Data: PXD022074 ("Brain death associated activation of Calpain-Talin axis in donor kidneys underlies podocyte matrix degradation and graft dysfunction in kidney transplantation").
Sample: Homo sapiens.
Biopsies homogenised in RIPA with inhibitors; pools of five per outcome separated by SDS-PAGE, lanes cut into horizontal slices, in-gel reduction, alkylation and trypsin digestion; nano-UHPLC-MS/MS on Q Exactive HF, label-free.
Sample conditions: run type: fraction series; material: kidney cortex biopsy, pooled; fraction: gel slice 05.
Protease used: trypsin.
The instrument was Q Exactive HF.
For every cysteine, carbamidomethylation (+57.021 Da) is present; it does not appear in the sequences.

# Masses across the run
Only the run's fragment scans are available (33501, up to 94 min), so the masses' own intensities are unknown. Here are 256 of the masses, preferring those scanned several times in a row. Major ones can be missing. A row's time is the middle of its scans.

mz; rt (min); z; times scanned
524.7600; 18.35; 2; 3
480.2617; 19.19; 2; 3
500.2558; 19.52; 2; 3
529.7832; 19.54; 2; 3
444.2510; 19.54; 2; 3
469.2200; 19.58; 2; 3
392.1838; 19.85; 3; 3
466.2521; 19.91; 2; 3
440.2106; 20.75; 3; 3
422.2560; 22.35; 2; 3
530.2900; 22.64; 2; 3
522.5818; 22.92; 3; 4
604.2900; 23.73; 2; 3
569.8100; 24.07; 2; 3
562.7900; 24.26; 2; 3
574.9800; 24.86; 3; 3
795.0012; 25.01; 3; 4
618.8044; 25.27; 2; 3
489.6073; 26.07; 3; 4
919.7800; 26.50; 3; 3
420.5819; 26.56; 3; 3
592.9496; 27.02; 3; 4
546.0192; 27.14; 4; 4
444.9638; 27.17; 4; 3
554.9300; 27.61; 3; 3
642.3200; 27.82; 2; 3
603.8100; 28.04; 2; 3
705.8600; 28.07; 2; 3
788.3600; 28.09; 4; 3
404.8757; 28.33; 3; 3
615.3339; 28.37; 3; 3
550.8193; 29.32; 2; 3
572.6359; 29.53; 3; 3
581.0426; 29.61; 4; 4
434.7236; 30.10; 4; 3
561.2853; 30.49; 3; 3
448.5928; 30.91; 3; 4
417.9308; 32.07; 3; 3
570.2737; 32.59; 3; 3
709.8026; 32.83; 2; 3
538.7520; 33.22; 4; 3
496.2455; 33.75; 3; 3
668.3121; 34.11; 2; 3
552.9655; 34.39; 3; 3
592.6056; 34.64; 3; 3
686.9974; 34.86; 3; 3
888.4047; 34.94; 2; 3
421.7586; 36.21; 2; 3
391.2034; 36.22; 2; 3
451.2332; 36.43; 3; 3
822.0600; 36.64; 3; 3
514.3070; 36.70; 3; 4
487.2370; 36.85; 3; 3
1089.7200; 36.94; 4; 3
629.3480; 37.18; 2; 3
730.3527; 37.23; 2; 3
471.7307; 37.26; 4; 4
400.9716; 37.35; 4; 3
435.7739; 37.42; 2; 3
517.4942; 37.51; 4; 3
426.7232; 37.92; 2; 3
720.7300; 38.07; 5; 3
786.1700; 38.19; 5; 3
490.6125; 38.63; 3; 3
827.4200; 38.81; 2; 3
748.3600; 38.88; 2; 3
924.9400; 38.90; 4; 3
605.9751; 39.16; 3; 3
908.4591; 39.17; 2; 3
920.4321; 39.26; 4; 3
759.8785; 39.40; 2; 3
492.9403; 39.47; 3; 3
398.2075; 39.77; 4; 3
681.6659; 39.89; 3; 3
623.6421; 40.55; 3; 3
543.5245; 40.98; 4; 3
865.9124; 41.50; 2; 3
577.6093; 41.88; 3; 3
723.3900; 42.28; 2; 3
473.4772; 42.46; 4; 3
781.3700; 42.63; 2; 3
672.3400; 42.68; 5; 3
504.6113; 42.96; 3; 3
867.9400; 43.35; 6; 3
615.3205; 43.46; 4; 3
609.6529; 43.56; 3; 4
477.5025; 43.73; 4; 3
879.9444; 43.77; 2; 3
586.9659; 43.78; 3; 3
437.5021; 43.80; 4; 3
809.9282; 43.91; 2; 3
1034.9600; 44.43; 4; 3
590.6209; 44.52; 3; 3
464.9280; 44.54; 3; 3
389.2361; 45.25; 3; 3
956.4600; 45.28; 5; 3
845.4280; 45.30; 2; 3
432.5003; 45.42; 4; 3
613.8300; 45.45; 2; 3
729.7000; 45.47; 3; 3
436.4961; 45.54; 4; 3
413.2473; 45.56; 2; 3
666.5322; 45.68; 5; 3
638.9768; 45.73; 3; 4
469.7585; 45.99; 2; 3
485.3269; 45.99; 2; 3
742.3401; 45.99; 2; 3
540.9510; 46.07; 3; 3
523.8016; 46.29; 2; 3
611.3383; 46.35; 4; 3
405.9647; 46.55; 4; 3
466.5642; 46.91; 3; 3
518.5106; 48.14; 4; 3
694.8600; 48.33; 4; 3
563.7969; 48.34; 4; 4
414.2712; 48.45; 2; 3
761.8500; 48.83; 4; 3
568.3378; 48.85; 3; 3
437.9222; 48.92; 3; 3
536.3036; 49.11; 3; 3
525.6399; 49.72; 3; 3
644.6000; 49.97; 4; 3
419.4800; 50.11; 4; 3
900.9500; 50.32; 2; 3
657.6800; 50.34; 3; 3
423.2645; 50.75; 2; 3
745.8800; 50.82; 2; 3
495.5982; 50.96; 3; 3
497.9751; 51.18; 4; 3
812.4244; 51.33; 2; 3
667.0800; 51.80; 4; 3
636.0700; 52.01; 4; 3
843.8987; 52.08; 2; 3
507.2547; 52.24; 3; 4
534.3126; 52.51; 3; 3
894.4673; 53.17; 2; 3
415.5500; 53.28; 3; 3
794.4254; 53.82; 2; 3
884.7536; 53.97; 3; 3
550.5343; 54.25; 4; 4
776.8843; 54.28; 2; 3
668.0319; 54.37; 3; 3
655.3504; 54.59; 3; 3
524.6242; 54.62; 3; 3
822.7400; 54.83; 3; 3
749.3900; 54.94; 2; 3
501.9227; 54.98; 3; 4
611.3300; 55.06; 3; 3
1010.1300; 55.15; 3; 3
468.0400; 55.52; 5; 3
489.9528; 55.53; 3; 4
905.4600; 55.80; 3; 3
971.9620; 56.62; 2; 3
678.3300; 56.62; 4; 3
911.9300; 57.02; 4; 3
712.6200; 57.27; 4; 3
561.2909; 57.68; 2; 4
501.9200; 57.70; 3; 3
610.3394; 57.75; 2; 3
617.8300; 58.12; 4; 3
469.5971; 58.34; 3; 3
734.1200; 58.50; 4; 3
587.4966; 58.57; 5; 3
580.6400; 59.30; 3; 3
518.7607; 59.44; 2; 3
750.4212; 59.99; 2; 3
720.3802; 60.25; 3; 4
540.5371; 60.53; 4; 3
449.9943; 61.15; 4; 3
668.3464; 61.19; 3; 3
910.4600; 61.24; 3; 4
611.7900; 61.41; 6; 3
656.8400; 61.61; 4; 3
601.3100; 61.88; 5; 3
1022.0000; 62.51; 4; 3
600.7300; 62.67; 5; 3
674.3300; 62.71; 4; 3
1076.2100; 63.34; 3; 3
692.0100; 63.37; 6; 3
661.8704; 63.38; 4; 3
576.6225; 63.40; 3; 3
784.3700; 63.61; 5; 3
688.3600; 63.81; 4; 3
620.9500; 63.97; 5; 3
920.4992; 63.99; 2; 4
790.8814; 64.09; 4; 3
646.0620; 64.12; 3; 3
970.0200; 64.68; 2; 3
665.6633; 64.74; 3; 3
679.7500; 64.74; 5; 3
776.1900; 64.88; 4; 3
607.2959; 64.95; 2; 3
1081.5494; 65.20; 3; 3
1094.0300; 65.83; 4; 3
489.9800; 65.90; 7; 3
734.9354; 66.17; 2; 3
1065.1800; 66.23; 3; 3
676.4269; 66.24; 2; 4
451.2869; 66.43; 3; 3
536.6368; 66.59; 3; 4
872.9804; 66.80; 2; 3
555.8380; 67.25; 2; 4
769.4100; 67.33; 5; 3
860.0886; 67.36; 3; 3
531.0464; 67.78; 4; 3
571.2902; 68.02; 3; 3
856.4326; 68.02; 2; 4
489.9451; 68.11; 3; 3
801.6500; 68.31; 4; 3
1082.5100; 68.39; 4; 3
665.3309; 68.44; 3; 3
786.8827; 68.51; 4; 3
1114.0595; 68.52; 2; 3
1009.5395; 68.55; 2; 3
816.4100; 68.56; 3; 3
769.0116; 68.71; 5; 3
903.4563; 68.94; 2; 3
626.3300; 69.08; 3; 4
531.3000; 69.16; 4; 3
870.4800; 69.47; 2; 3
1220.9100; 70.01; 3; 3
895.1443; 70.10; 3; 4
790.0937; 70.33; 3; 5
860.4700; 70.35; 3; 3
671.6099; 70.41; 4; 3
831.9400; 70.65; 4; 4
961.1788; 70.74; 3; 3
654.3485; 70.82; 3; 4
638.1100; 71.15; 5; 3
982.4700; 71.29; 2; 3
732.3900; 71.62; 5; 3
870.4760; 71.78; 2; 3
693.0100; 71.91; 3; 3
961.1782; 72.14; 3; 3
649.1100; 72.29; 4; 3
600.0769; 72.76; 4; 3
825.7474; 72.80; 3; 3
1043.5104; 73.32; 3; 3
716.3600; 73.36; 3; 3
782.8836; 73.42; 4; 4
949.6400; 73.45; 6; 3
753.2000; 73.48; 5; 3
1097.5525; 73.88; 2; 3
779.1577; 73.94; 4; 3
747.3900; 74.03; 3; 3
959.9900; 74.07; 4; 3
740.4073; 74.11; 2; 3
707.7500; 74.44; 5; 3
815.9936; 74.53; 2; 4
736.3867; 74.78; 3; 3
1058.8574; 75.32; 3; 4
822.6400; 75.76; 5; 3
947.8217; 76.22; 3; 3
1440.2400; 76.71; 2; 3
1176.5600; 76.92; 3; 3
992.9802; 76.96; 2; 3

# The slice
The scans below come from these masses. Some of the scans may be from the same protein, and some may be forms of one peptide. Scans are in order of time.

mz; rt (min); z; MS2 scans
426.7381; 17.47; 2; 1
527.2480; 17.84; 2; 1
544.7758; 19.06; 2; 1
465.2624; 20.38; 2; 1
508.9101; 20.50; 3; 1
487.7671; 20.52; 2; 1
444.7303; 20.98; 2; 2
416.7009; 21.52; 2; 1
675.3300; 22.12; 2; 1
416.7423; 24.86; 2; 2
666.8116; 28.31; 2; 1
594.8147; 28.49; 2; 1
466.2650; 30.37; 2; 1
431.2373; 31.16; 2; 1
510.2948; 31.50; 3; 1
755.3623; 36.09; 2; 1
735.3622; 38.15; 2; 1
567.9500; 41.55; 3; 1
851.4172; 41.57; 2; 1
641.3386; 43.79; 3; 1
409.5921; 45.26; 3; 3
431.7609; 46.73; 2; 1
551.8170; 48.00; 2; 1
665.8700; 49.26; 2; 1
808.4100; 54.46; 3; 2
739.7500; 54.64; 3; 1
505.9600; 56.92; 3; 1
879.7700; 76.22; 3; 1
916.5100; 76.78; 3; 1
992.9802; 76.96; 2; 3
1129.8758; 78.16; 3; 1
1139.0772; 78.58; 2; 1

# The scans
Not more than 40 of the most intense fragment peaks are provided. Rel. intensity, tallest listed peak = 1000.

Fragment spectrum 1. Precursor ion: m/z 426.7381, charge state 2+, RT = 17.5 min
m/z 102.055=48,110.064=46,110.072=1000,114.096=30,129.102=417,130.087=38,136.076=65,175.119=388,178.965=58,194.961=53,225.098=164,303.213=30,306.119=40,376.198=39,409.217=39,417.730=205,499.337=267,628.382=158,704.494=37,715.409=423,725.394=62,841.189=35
Candidate: HSEPVKR - confident
Source protein: DnaJ homolog subfamily C member 13 (DNAJC13, O75165)
Assigned peaks:
imm(E)	102.055
imm(H)	110.072
y1	175.119
b2	225.098
y2	303.213
precursor-H2O²⁺	417.730
y4	499.337
y5	628.382
y6	715.409

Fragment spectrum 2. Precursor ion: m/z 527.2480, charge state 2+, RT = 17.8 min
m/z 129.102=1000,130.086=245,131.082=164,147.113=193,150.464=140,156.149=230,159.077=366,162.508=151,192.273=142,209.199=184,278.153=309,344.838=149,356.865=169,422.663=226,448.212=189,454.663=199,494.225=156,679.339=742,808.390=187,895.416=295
Candidate: ASSEGKSEMK - confident
Source protein: CAP-Gly domain-containing linker protein 1 (CLIP1, P30622)
Assigned peaks:
y1-H2O	129.102
y1-NH3	130.086
a2	131.082
y1	147.113
b2	159.077
y2	278.153
y8²⁺	448.212
y4	494.225
y6	679.339
y7	808.390
y8	895.416

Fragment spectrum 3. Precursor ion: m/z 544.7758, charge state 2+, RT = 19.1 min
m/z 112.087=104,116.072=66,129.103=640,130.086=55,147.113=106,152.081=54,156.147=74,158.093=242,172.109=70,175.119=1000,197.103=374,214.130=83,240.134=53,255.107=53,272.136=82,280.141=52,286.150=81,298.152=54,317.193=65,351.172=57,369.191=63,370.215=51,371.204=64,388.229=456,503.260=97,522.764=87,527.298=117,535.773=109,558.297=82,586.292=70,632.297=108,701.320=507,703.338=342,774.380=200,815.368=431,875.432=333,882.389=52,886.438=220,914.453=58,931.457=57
Candidate: GRTAAEDNVR - confident
Source protein: FYVE and coiled-coil domain-containing protein 1 (FYCO1, Q9BQS8)
Assigned peaks:
imm(R-NH3)	112.087
y1-NH3	158.093
y1	175.119
b2-NH3	197.103
b2	214.130
b3-NH3	298.152
b4-NH3	369.191
y3-NH3	371.204
y3	388.229
y4	503.260
precursor-H2O²⁺	535.773
a6	558.297
b6	586.292
y5	632.297
b7	701.320
y6	703.338
y7	774.380
b8	815.368
y8	875.432

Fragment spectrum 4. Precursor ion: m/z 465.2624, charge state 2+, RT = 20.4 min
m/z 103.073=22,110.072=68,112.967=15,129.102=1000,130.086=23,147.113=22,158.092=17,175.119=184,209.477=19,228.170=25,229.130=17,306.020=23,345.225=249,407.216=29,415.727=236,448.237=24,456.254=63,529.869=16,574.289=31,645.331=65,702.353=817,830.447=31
Candidate: VKGANDGIR - confident
Source protein: FYVE and coiled-coil domain-containing protein 1 (FYCO1, Q9BQS8)
Assigned peaks:
y1-NH3	158.092
y1	175.119
b2	228.170
y3	345.225
y8-NH3²⁺	407.216
y8²⁺	415.727
precursor-H2O²⁺	456.254
y5	574.289
y6	645.331
y7	702.353
y8	830.447

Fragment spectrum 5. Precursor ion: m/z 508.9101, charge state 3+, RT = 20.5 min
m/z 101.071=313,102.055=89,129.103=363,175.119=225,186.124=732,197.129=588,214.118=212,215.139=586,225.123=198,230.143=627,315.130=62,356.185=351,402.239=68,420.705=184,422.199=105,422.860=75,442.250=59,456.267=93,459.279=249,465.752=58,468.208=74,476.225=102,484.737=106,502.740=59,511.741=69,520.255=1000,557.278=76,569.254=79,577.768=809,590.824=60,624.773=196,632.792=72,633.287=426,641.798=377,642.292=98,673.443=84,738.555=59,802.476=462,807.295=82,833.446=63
Candidate: ELQDAQEHDARGR - confident
Source protein: Tyrosine-protein phosphatase non-receptor type 23 (PTPN23, Q9H3S7)
Assigned peaks:
imm(Q)	101.071
a1	102.055
y1	175.119
a2	215.139
b2-H2O	225.123
y4²⁺	230.143
internal QDA	315.130
y6²⁺	356.185
y7²⁺	420.705
y4-NH3	442.250
y4	459.279
b4-H2O	468.208
y8-NH3²⁺	476.225
y8²⁺	484.737
y9-NH3²⁺	511.741
y9²⁺	520.255
y5-NH3	557.278
y10²⁺	577.768
y11-H2O²⁺	632.792
y11-NH3²⁺	633.287
y11²⁺	641.798

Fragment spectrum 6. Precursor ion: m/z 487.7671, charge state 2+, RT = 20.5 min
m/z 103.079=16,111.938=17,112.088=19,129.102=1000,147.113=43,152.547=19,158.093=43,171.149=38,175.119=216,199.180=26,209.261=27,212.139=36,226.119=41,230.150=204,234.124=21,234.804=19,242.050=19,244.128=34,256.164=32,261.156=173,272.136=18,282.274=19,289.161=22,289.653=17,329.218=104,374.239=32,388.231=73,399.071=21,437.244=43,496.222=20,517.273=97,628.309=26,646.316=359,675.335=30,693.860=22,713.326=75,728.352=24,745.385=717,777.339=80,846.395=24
Candidate: TKVEEVNR - confident
Source protein: FYVE and coiled-coil domain-containing protein 1 (FYCO1, Q9BQS8)
Assigned peaks:
imm(R-NH3)	112.088
y1-NH3	158.093
y1	175.119
b2-H2O	212.139
b2	230.150
y2-NH3	272.136
y2	289.161
b3	329.218
y3	388.231
y7²⁺	437.244
y4	517.273
y5-H2O	628.309
y5	646.316
y6-NH3	728.352
y6	745.385

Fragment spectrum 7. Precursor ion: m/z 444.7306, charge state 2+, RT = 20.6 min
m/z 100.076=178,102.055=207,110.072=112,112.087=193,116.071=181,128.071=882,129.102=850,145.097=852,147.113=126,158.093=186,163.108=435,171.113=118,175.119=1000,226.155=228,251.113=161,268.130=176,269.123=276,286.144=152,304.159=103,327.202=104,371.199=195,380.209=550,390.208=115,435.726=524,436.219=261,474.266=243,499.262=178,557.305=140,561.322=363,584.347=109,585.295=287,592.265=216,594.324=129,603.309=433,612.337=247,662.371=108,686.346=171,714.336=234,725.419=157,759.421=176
Candidate: EREGLER - likely
Source protein: FYVE and coiled-coil domain-containing protein 1 (FYCO1, Q9BQS8), if the peptide is right
Assigned peaks:
a1	102.055
imm(R-NH3)	112.087
y1-NH3	158.093
internal GL	171.113
y1	175.119
b2-NH3	269.123
y2	304.159
y6-H2O²⁺	371.199
y6²⁺	380.209
precursor-H2O²⁺	435.726
precursor-NH3²⁺	436.219
y4	474.266
a5	557.305
b5	585.295
y5	603.309
a6	686.346
b6	714.336
y6	759.421

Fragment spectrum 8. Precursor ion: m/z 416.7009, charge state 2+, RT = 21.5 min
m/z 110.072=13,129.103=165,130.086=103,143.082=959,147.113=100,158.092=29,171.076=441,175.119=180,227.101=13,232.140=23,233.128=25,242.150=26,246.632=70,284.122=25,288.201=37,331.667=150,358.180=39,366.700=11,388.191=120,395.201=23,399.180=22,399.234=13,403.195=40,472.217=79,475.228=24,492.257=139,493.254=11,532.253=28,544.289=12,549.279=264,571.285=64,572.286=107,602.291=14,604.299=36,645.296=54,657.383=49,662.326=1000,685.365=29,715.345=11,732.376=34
Candidate: M[Oxidation]LPGQDR - probable
Source protein: Clusterin-like protein 1 (CLUL1, Q15846)
Assigned peaks:
y1-NH3	158.092
y1	175.119
a2	233.128
b3	358.180
y4	475.228
y5	572.286
y6	685.365

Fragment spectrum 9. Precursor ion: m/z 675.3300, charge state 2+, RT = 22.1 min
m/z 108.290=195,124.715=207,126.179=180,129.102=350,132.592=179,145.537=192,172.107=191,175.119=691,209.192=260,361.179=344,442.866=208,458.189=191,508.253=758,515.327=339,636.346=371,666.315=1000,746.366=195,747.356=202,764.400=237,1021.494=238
Candidate: QAEEQQKFGER - probable
Source protein: Tyrosine-protein phosphatase non-receptor type 23 (PTPN23, Q9H3S7)
Assigned peaks:
a2	172.107
y1	175.119
y3	361.179
b4	458.189
y4	508.253
y5	636.346
precursor-H2O²⁺	666.315
y6	764.400
y8	1021.494

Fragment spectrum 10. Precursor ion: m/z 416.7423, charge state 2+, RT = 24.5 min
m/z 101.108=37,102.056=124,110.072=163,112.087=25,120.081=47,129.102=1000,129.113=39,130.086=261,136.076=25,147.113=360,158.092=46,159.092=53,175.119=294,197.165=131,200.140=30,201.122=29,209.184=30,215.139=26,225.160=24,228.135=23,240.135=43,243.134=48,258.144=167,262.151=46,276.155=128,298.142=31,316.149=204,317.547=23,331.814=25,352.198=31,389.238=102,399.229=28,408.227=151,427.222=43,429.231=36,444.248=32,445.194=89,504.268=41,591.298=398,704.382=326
Candidate: KLSDLEK - confident
Source protein: CAP-Gly domain-containing linker protein 1 (CLIP1, P30622)
Assigned peaks:
a1	101.108
imm(E)	102.056
y1-H2O	129.102
y1-NH3	130.086
y1	147.113
internal LS	201.122
internal LE-CO	215.139
b2-NH3	225.160
internal LE	243.134
y2-H2O	258.144
y2	276.155
internal LSD-H2O	298.142
internal LSD	316.149
y3	389.238
precursor-NH3²⁺	408.227
b4-NH3	427.222
internal LSDL	429.231
b4	444.248
internal SDLE	445.194
y4	504.268
y5	591.298
y6	704.382

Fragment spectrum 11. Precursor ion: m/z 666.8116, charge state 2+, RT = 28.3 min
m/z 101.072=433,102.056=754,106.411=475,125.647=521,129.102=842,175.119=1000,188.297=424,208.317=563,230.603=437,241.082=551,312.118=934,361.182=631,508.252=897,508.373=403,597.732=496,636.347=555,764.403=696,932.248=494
Against scan 9, this peptide measures about 17.04 Da lighter. Recurring here: that scan's y1, y3, y4, y5 and y6.
Candidate: [Gln->pyro-Glu]-QAEEQQKFGER - confident
Source protein: Tyrosine-protein phosphatase non-receptor type 23 (PTPN23, Q9H3S7)
Assigned peaks:
imm(Q)	101.072
imm(E)	102.056
y1	175.119
b3	312.118
y3	361.182
y4	508.252
y5	636.347
y6	764.403

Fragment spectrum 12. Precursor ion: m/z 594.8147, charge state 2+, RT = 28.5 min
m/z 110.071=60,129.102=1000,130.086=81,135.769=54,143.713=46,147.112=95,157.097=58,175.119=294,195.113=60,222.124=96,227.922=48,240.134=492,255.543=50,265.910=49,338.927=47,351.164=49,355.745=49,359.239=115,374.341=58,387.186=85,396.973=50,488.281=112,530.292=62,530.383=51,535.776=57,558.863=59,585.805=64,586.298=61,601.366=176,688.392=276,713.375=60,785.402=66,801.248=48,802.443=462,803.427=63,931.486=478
Candidate: EKENSLEAIR - confident
Source protein: CAP-Gly domain-containing linker protein 1 (CLIP1, P30622)
Assigned peaks:
y1	175.119
b2-H2O	240.134
y3	359.239
b3	387.186
y4	488.281
y9²⁺	530.292
precursor-H2O²⁺	585.805
precursor-NH3²⁺	586.298
y5	601.366
y6	688.392
y7	802.443
y8	931.486

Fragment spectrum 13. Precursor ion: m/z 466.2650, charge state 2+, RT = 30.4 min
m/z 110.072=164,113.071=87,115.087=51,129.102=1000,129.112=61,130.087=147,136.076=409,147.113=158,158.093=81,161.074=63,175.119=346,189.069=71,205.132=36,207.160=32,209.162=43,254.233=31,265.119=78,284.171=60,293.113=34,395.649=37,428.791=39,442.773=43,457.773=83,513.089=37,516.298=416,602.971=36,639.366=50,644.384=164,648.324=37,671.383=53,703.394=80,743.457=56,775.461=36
Candidate: GMVKPMIR - confident
Source protein: Afadin (AFDN, P55196)
Assigned peaks:
imm(R)	129.112
y1-NH3	158.093
a2	161.074
y1	175.119
b2	189.069
y4	516.298
y5	644.384
y6	743.457

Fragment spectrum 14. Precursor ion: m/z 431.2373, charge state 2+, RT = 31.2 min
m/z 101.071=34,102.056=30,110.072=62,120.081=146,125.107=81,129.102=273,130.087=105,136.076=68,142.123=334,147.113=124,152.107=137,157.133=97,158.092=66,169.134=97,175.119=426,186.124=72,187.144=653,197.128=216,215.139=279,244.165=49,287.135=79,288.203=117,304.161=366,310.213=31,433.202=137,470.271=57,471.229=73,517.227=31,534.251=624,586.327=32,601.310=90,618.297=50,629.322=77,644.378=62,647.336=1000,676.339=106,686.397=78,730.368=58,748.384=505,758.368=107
Candidate: LTLTEER - confident
Source protein: Kinesin-like protein KIF13B (KIF13B, Q9NQT8) (or a close relative)
Assigned peaks:
imm(E)	102.056
y1-NH3	158.092
y1	175.119
a2	187.144
b2-H2O	197.128
b2	215.139
y2-NH3	287.135
y2	304.161
b3-H2O	310.213
y3	433.202
y4-NH3	517.227
y4	534.251
y5-H2O	629.322
y5	647.336
y6-H2O	730.368
y6	748.384

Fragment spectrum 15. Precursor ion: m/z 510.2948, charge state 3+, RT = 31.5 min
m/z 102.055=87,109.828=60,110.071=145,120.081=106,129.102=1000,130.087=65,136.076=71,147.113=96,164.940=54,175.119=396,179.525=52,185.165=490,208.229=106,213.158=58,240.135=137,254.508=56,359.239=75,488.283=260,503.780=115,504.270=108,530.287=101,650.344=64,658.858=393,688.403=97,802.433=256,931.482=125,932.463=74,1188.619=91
Relative to scan 12, this peptide measures about 340.25 Da heavier. Shared peaks include scan 12's y1, y3, y4, y6, y7, y8 and y9²⁺.
Candidate: VIKEKENSLEAIR - confident
Source protein: CAP-Gly domain-containing linker protein 1 (CLIP1, P30622)
Assigned peaks:
imm(E)	102.055
y1	175.119
a2	185.165
b2	213.158
y3	359.239
y4	488.283
y9²⁺	530.287
y11-NH3²⁺	650.344
y11²⁺	658.858
y6	688.403
y7	802.433
y8	931.482
y10	1188.619

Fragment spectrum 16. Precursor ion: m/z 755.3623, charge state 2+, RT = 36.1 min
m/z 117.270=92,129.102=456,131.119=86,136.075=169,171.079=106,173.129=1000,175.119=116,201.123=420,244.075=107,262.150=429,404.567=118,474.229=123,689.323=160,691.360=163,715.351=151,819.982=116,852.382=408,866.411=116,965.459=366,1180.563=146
Candidate: TVESQLYTNPDSR - confident
Source protein: Dedicator of cytokinesis protein 4 (DOCK4, Q8N1I0)
Assigned peaks:
imm(Y)	136.075
a2	173.129
y1	175.119
b2	201.123
y2	262.150
y4	474.229
y6	689.323
y7	852.382
y8	965.459
y10	1180.563

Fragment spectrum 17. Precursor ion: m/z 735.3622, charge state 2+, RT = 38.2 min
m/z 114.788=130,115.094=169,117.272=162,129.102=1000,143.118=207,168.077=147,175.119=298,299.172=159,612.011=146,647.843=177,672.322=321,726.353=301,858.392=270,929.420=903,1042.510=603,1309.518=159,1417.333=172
Candidate: QGLELAADCHLSR - confident
Source protein: Afadin (AFDN, P55196)
Assigned peaks:
b2-H2O	168.077
y1	175.119
b3	299.172
y5	672.322
precursor-H2O²⁺	726.353
y7	858.392
y8	929.420
y9	1042.510

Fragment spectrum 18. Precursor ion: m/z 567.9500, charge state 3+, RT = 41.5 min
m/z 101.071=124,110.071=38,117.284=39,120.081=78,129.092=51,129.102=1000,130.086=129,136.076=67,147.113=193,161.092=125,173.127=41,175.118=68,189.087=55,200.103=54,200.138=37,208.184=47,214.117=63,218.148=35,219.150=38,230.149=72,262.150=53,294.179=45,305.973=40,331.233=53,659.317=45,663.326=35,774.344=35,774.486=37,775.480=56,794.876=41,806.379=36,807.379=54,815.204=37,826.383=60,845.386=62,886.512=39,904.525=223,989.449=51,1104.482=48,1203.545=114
Candidate: ISAQVVDYYKEACR - probable
Source protein: Tyrosine-protein phosphatase non-receptor type 23 (PTPN23, Q9H3S7)
Assigned peaks:
imm(Q)	101.071
imm(Y)	136.076
a2	173.127
y1	175.118
y5	663.326
y13²⁺	794.876
y6	826.383
y7	989.449
y8	1104.482
y9	1203.545

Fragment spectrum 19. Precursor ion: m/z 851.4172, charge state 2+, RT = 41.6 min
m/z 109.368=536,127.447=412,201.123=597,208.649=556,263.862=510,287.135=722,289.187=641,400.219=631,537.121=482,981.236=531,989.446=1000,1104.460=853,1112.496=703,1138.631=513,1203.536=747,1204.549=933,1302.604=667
Same neutral mass as scan 18, in a different charge state and at about the same time. The peaks in common include scan 18's y7, y8 and y9.
Candidate: ISAQVVDYYKEACR - probable
Source protein: Tyrosine-protein phosphatase non-receptor type 23 (PTPN23, Q9H3S7)
Assigned peaks:
b2	201.123
internal SAQ	287.135
b4	400.219
y7	989.446
y8	1104.460
y9	1203.536
y9 iso1	1204.549
y10	1302.604

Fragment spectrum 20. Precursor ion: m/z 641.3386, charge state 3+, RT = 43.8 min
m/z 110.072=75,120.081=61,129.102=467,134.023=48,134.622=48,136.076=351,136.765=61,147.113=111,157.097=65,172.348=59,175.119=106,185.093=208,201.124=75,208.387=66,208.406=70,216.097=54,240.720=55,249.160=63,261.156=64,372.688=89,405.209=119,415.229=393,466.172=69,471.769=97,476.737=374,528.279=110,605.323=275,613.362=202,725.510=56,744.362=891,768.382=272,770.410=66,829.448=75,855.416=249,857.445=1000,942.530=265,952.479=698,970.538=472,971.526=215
Candidate: LSGSRQDLIPSYSLGSNK - confident
Source protein: Kinesin-like protein KIF13B (KIF13B, Q9NQT8)
Assigned peaks:
y1-H2O	129.102
imm(Y)	136.076
y1	147.113
internal PS-CO	157.097
internal PS	185.093
b2	201.124
y2	261.156
b7²⁺	372.688
y4	405.209
y9²⁺	476.737
y6	605.323
b7	744.362
y7	768.382
a8	829.448
y8	855.416
b8	857.445
a9	942.530
y9	952.479
b9	970.538

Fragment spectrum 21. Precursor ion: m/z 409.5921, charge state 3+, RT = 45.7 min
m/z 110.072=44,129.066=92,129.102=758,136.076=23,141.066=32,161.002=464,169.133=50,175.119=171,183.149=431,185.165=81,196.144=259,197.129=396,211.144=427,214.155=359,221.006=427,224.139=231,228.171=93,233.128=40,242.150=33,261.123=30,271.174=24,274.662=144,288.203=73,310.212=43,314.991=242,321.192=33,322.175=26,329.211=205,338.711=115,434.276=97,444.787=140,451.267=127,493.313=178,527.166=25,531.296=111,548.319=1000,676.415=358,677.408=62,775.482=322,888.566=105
Candidate: QLPLVKPYLR - confident
Source protein: Clathrin heavy chain 1 (CLTC, Q00610) (or a close relative)
Assigned peaks:
imm(Y)	136.076
y1	175.119
internal LP-CO	183.149
internal LP	211.144
a2	214.155
b2-H2O	224.139
internal VK	228.171
internal PY-CO	233.128
b2	242.150
internal PY	261.123
y2-NH3	271.174
y4²⁺	274.662
y2	288.203
internal PLV	310.212
b3-H2O	321.192
b3-NH3	322.175
y8³⁺	329.211
y5²⁺	338.711
b4-H2O	434.276
y7²⁺	444.787
y3	451.267
y8²⁺	493.313
y4-NH3	531.296
y4	548.319
y5	676.415
y6	775.482
y7	888.566

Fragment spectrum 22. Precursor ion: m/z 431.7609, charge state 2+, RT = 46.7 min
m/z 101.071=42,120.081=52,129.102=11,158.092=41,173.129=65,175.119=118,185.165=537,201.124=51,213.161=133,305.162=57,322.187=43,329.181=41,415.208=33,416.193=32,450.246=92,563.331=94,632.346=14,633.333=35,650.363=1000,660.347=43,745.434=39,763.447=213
Candidate: VLSLQFR - confident
Source protein: Tyrosine-protein phosphatase non-receptor type 23 (PTPN23, Q9H3S7)
Assigned peaks:
imm(Q)	101.071
imm(F)	120.081
y1-NH3	158.092
internal LS-CO	173.129
y1	175.119
a2	185.165
internal LS	201.124
b2	213.161
y2-NH3	305.162
y2	322.187
internal SLQ	329.181
y3	450.246
y4	563.331
y5-H2O	632.346
y5-NH3	633.333
y5	650.363
y6-H2O	745.434
y6	763.447

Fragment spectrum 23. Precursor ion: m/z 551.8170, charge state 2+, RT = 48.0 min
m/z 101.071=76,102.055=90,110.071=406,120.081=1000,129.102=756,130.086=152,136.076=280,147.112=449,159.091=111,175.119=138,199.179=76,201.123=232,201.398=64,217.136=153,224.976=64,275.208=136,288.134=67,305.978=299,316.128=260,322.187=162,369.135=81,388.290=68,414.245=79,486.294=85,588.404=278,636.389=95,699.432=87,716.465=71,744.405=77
Candidate: [Gln->pyro-Glu]-QGFAQSLLKK - confident
Source protein: Kinesin-like protein KIF13B (KIF13B, Q9NQT8)
Assigned peaks:
imm(Q)	101.071
imm(F)	120.081
y1-H2O	129.102
y1-NH3	130.086
y1	147.112
internal SL	201.123
y2	275.208
a3	288.134
b3	316.128
y3	388.290
y5	588.404
y6-NH3	699.432
y6	716.465

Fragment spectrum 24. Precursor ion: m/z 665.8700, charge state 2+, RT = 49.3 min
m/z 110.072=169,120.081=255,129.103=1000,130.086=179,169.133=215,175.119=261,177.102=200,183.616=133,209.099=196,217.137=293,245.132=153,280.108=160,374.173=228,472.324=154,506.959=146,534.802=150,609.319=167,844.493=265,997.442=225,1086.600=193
Candidate: IMELEKDLALR - probable
Source protein: CAP-Gly domain-containing linker protein 1 (CLIP1, P30622)
Assigned peaks:
y1	175.119
a2	217.137
b2	245.132
b3	374.173
y4	472.324
y9-H2O²⁺	534.802
y7	844.493

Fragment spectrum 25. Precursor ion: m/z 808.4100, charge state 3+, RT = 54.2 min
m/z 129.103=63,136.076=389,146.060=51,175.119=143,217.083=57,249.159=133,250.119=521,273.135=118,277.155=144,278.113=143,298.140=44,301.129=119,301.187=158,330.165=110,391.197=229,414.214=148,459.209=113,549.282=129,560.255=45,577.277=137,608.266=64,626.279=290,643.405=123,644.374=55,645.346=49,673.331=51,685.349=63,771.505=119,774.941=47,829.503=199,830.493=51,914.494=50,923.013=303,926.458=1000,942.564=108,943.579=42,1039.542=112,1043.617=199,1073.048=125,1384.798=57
Candidate: NYGENPEAYNEELKKLELLR picked at isotope +1 - likely; else NYGEN[Deamidated]PEAYNEELKKLELLR - unlikely
The extra dalton could be deamidation or an isotope peak.
Source protein: Tyrosine-protein phosphatase non-receptor type 23 (PTPN23, Q9H3S7)
Assigned peaks (top candidate):
imm(Y)	136.076
y1	175.119
a2	250.119
b2	278.113
internal PEA	298.140
y5	643.405
y6	771.505
y15-NH3²⁺	914.494
y15²⁺	923.013
y18²⁺	1073.048
y11	1384.798

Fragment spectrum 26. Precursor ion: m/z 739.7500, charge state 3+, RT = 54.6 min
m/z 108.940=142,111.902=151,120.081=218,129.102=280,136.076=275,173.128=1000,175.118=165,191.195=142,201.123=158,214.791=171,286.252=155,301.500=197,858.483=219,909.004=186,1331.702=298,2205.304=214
Candidate: SISITSALLTEKDAELEKLR - probable
Source protein: CAP-Gly domain-containing linker protein 1 (CLIP1, P30622)
Assigned peaks:
a2	173.128
y1	175.118
b2	201.123
y15²⁺	858.483
y16²⁺	909.004
y11	1331.702

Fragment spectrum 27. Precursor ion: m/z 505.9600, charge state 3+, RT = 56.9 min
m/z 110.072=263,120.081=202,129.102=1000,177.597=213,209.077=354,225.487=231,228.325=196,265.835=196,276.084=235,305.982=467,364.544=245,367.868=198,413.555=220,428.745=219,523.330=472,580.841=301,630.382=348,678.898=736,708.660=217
Candidate: GTPVDERLFLIVR picked at isotope +1 - probable
Source protein: Kinesin-like protein KIF13B (KIF13B, Q9NQT8)
Assigned peaks:
imm(F)	120.081
y8²⁺	523.330
y9²⁺	580.841
y10²⁺	630.382
y11²⁺	678.898

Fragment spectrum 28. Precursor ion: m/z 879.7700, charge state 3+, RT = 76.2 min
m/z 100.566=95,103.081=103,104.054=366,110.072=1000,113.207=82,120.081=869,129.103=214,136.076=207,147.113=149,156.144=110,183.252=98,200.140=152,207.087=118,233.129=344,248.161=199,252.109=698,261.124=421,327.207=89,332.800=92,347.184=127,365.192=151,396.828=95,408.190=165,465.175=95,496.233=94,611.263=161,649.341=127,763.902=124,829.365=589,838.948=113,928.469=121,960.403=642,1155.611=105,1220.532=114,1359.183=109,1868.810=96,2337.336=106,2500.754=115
Candidate: HNIMDFAMPYFIQVM[Oxidation]KEYLTK picked at isotope +2 - confident
Source protein: Clathrin heavy chain 1 (CLTC, Q00610)
Assigned peaks:
imm(M)	104.054
imm(H)	110.072
imm(F)	120.081
y1-H2O	129.103
imm(Y)	136.076
y1	147.113
internal PY-CO	233.129
y2	248.161
b2	252.109
internal PY	261.124
b3-H2O	347.184
b3	365.192
internal PYF	408.190
b4	496.233
b5	611.263
b7	829.365
y7	928.469
b8	960.403
y9	1155.611
b10	1220.532

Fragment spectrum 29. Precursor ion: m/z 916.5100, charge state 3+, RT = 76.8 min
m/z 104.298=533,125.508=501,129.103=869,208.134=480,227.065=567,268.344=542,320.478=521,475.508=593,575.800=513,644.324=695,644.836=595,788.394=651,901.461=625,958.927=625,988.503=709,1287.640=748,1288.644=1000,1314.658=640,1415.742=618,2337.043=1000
Candidate: RPFGCAVLSIADLLTGETKDDLILK picked at isotope +2 - possible
Source protein: Dedicator of cytokinesis protein 4 (DOCK4, Q8N1I0), if the peptide is right
Assigned peaks:
b12²⁺	644.324
b7	788.394
b8	901.461
b9	988.503
b12	1287.640
b12 iso1	1288.644

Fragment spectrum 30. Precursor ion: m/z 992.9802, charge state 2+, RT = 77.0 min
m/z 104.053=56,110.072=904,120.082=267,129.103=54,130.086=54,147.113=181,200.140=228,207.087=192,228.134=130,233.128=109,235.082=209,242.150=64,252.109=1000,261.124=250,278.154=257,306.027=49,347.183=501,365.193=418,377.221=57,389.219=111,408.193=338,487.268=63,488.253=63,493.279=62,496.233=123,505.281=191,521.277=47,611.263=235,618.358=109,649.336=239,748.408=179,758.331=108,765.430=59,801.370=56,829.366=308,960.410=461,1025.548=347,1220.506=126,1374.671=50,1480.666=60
Candidate: HNIMDFAMPYFIQVMK - confident
Source protein: Clathrin heavy chain 1 (CLTC, Q00610)
Assigned peaks:
imm(M)	104.053
imm(H)	110.072
imm(F)	120.082
y1-H2O	129.103
y1-NH3	130.086
y1	147.113
internal NI-CO	200.140
internal NI	228.134
b2-NH3	235.082
internal IQ	242.150
b2	252.109
y2-NH3	261.124
y2	278.154
b3-H2O	347.183
b3	365.193
y3	377.221
internal FIQ	389.219
internal PYF	408.193
y4-H2O	487.268
y4-NH3	488.253
b4	496.233
y4	505.281
internal PYFI	521.277
b5	611.263
y5	618.358
internal PYFIQ	649.336
y6-NH3	748.408
b6	758.331
y6	765.430
a7	801.370
b7	829.366
b8	960.410
y8	1025.548
b10	1220.506
y11	1374.671
b12	1480.666

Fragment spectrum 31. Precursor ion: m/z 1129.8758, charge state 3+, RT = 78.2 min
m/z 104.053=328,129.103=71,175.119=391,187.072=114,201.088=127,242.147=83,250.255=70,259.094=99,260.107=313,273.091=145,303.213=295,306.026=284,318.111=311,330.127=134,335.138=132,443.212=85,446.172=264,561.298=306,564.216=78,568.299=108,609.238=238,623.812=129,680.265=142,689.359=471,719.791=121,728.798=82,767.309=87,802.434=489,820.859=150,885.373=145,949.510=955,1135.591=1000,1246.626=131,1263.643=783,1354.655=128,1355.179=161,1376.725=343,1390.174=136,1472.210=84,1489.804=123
Candidate: DAMQYASESKDTELAEELLQWFLQEEKR - confident
Source protein: Clathrin heavy chain 1 (CLTC, Q00610)
Assigned peaks:
imm(M)	104.053
y1	175.119
b2	187.072
internal AE	201.088
internal LQ	242.147
internal EE	259.094
internal MQ	260.107
y2	303.213
b3	318.111
internal AEE	330.127
internal ELAE	443.212
b4	446.172
y4	561.298
y8²⁺	568.299
b5	609.238
y9-NH3²⁺	623.812
b6	680.265
y5	689.359
b13-H2O²⁺	719.791
b13²⁺	728.798
b7	767.309
y6	802.434
b15²⁺	820.859
b16²⁺	885.373
y7	949.510
y8	1135.591
y20²⁺	1246.626
y9	1263.643
y22²⁺	1354.655
y10	1376.725
y23²⁺	1390.174
y11	1489.804

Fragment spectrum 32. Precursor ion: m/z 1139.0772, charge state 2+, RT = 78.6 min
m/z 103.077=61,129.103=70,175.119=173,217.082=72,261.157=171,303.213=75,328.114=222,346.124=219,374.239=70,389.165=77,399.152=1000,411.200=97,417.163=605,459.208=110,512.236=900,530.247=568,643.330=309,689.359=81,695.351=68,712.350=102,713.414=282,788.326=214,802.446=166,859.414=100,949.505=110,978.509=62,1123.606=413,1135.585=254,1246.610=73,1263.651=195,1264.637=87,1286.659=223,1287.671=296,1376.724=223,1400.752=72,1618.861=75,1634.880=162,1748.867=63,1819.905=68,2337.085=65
Relative to scan 31, the neutral mass is about 1110.47 Da lighter. Shared peaks include that scan's y1, y2, y5, y6, y7, y8, y9 and y10.
Candidate: DTELAEELLQWFLQEEKR - confident
Source protein: Clathrin heavy chain 1 (CLTC, Q00610)
Assigned peaks:
y1	175.119
b2	217.082
internal FL	261.157
y2	303.213
b3-H2O	328.114
b3	346.124
b4	459.208
b5-H2O	512.236
b5	530.247
y5	689.359
b7	788.326
y6	802.446
y7	949.505
y8	1135.585
y9-NH3	1246.610
y9	1263.651
y10	1376.724
y12	1618.861

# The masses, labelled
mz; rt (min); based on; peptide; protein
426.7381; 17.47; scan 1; HSEPVKR; DNAJC13
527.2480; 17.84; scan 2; ASSEGKSEMK; CLIP1
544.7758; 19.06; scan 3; GRTAAEDNVR; FYCO1
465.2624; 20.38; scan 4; VKGANDGIR; FYCO1
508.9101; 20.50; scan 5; ELQDAQEHDARGR; PTPN23
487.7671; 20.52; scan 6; TKVEEVNR; FYCO1
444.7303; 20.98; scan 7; EREGLER (uncertain); FYCO1, if the peptide is right
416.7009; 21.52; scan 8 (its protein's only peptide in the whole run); M[Oxidation]LPGQDR; CLUL1 (rests on one peptide)
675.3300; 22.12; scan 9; QAEEQQKFGER; PTPN23
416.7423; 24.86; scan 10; KLSDLEK; CLIP1
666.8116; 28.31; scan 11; [Gln->pyro-Glu]-QAEEQQKFGER; PTPN23
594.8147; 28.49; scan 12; EKENSLEAIR; CLIP1
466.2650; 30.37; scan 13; GMVKPMIR; AFDN
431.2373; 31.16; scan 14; LTLTEER; KIF13B (or a close relative)
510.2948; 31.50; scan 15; VIKEKENSLEAIR; CLIP1
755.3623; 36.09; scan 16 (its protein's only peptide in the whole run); TVESQLYTNPDSR; DOCK4 (rests on one peptide)
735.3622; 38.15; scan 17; QGLELAADCHLSR; AFDN
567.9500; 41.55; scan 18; ISAQVVDYYKEACR; PTPN23
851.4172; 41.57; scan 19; ISAQVVDYYKEACR; PTPN23
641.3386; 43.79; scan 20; LSGSRQDLIPSYSLGSNK; KIF13B
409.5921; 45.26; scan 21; QLPLVKPYLR; CLTC (or a close relative)
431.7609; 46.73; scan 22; VLSLQFR; PTPN23
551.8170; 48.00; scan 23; [Gln->pyro-Glu]-QGFAQSLLKK; KIF13B
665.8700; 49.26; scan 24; IMELEKDLALR; CLIP1
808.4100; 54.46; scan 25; NYGENPEAYNEELKKLELLR picked at isotope +1 (uncertain); PTPN23
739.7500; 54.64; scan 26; SISITSALLTEKDAELEKLR; CLIP1
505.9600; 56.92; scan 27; GTPVDERLFLIVR picked at isotope +1; KIF13B
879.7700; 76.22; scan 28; HNIMDFAMPYFIQVM[Oxidation]KEYLTK picked at isotope +2; CLTC
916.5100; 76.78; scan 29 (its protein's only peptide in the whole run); RPFGCAVLSIADLLTGETKDDLILK picked at isotope +2 (uncertain); DOCK4, if the peptide is right (rests on one peptide)
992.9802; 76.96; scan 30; HNIMDFAMPYFIQVMK; CLTC
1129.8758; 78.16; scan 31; DAMQYASESKDTELAEELLQWFLQEEKR; CLTC
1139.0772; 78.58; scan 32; DTELAEELLQWFLQEEKR; CLTC

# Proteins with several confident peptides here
- Scans 2, 10, 12, 15, 24 and 26: 6 peptides of CAP-Gly domain-containing linker protein 1 (CLIP1, P30622). These scans cover residues 512-522, 702-714, 782-791, 1007-1013 and 1234-1253 of its 1438 residues.
- Scans 3, 4 and 6: 3 peptides of FYVE and coiled-coil domain-containing protein 1 (FYCO1, Q9BQS8). These scans cover residues 81-89, 281-290 and 415-422 of its 1478 residues. Scan 7 may belong here too.
- Scans 5, 9, 11, 18, 19, 22 and 25: 5 peptides of Tyrosine-protein phosphatase non-receptor type 23 (PTPN23, Q9H3S7). These scans cover residues 33-52, 206-219, 259-269, 1197-1209 and 1333-1339 of its 1636 residues.
- Scans 13 and 17: 2 peptides of Afadin (AFDN, P55196). These scans cover residues 570-577 and 833-845 of its 1824 residues.
- Scans 14, 20, 23 and 27: 4 peptides of Kinesin-like protein KIF13B (KIF13B, Q9NQT8). These scans cover residues 1135-1141, 1240-1252, 1279-1288 and 1388-1405 of its 1826 residues. 1 of the peptides could also come from a close relative.
- Scans 21, 28, 30, 31 and 32: 5 peptides of Clathrin heavy chain 1 (CLTC, Q00610). These scans cover residues 1444-1453, 1536-1563 and 1589-1609 of its 1675 residues. 1 of the peptides could also come from a close relative.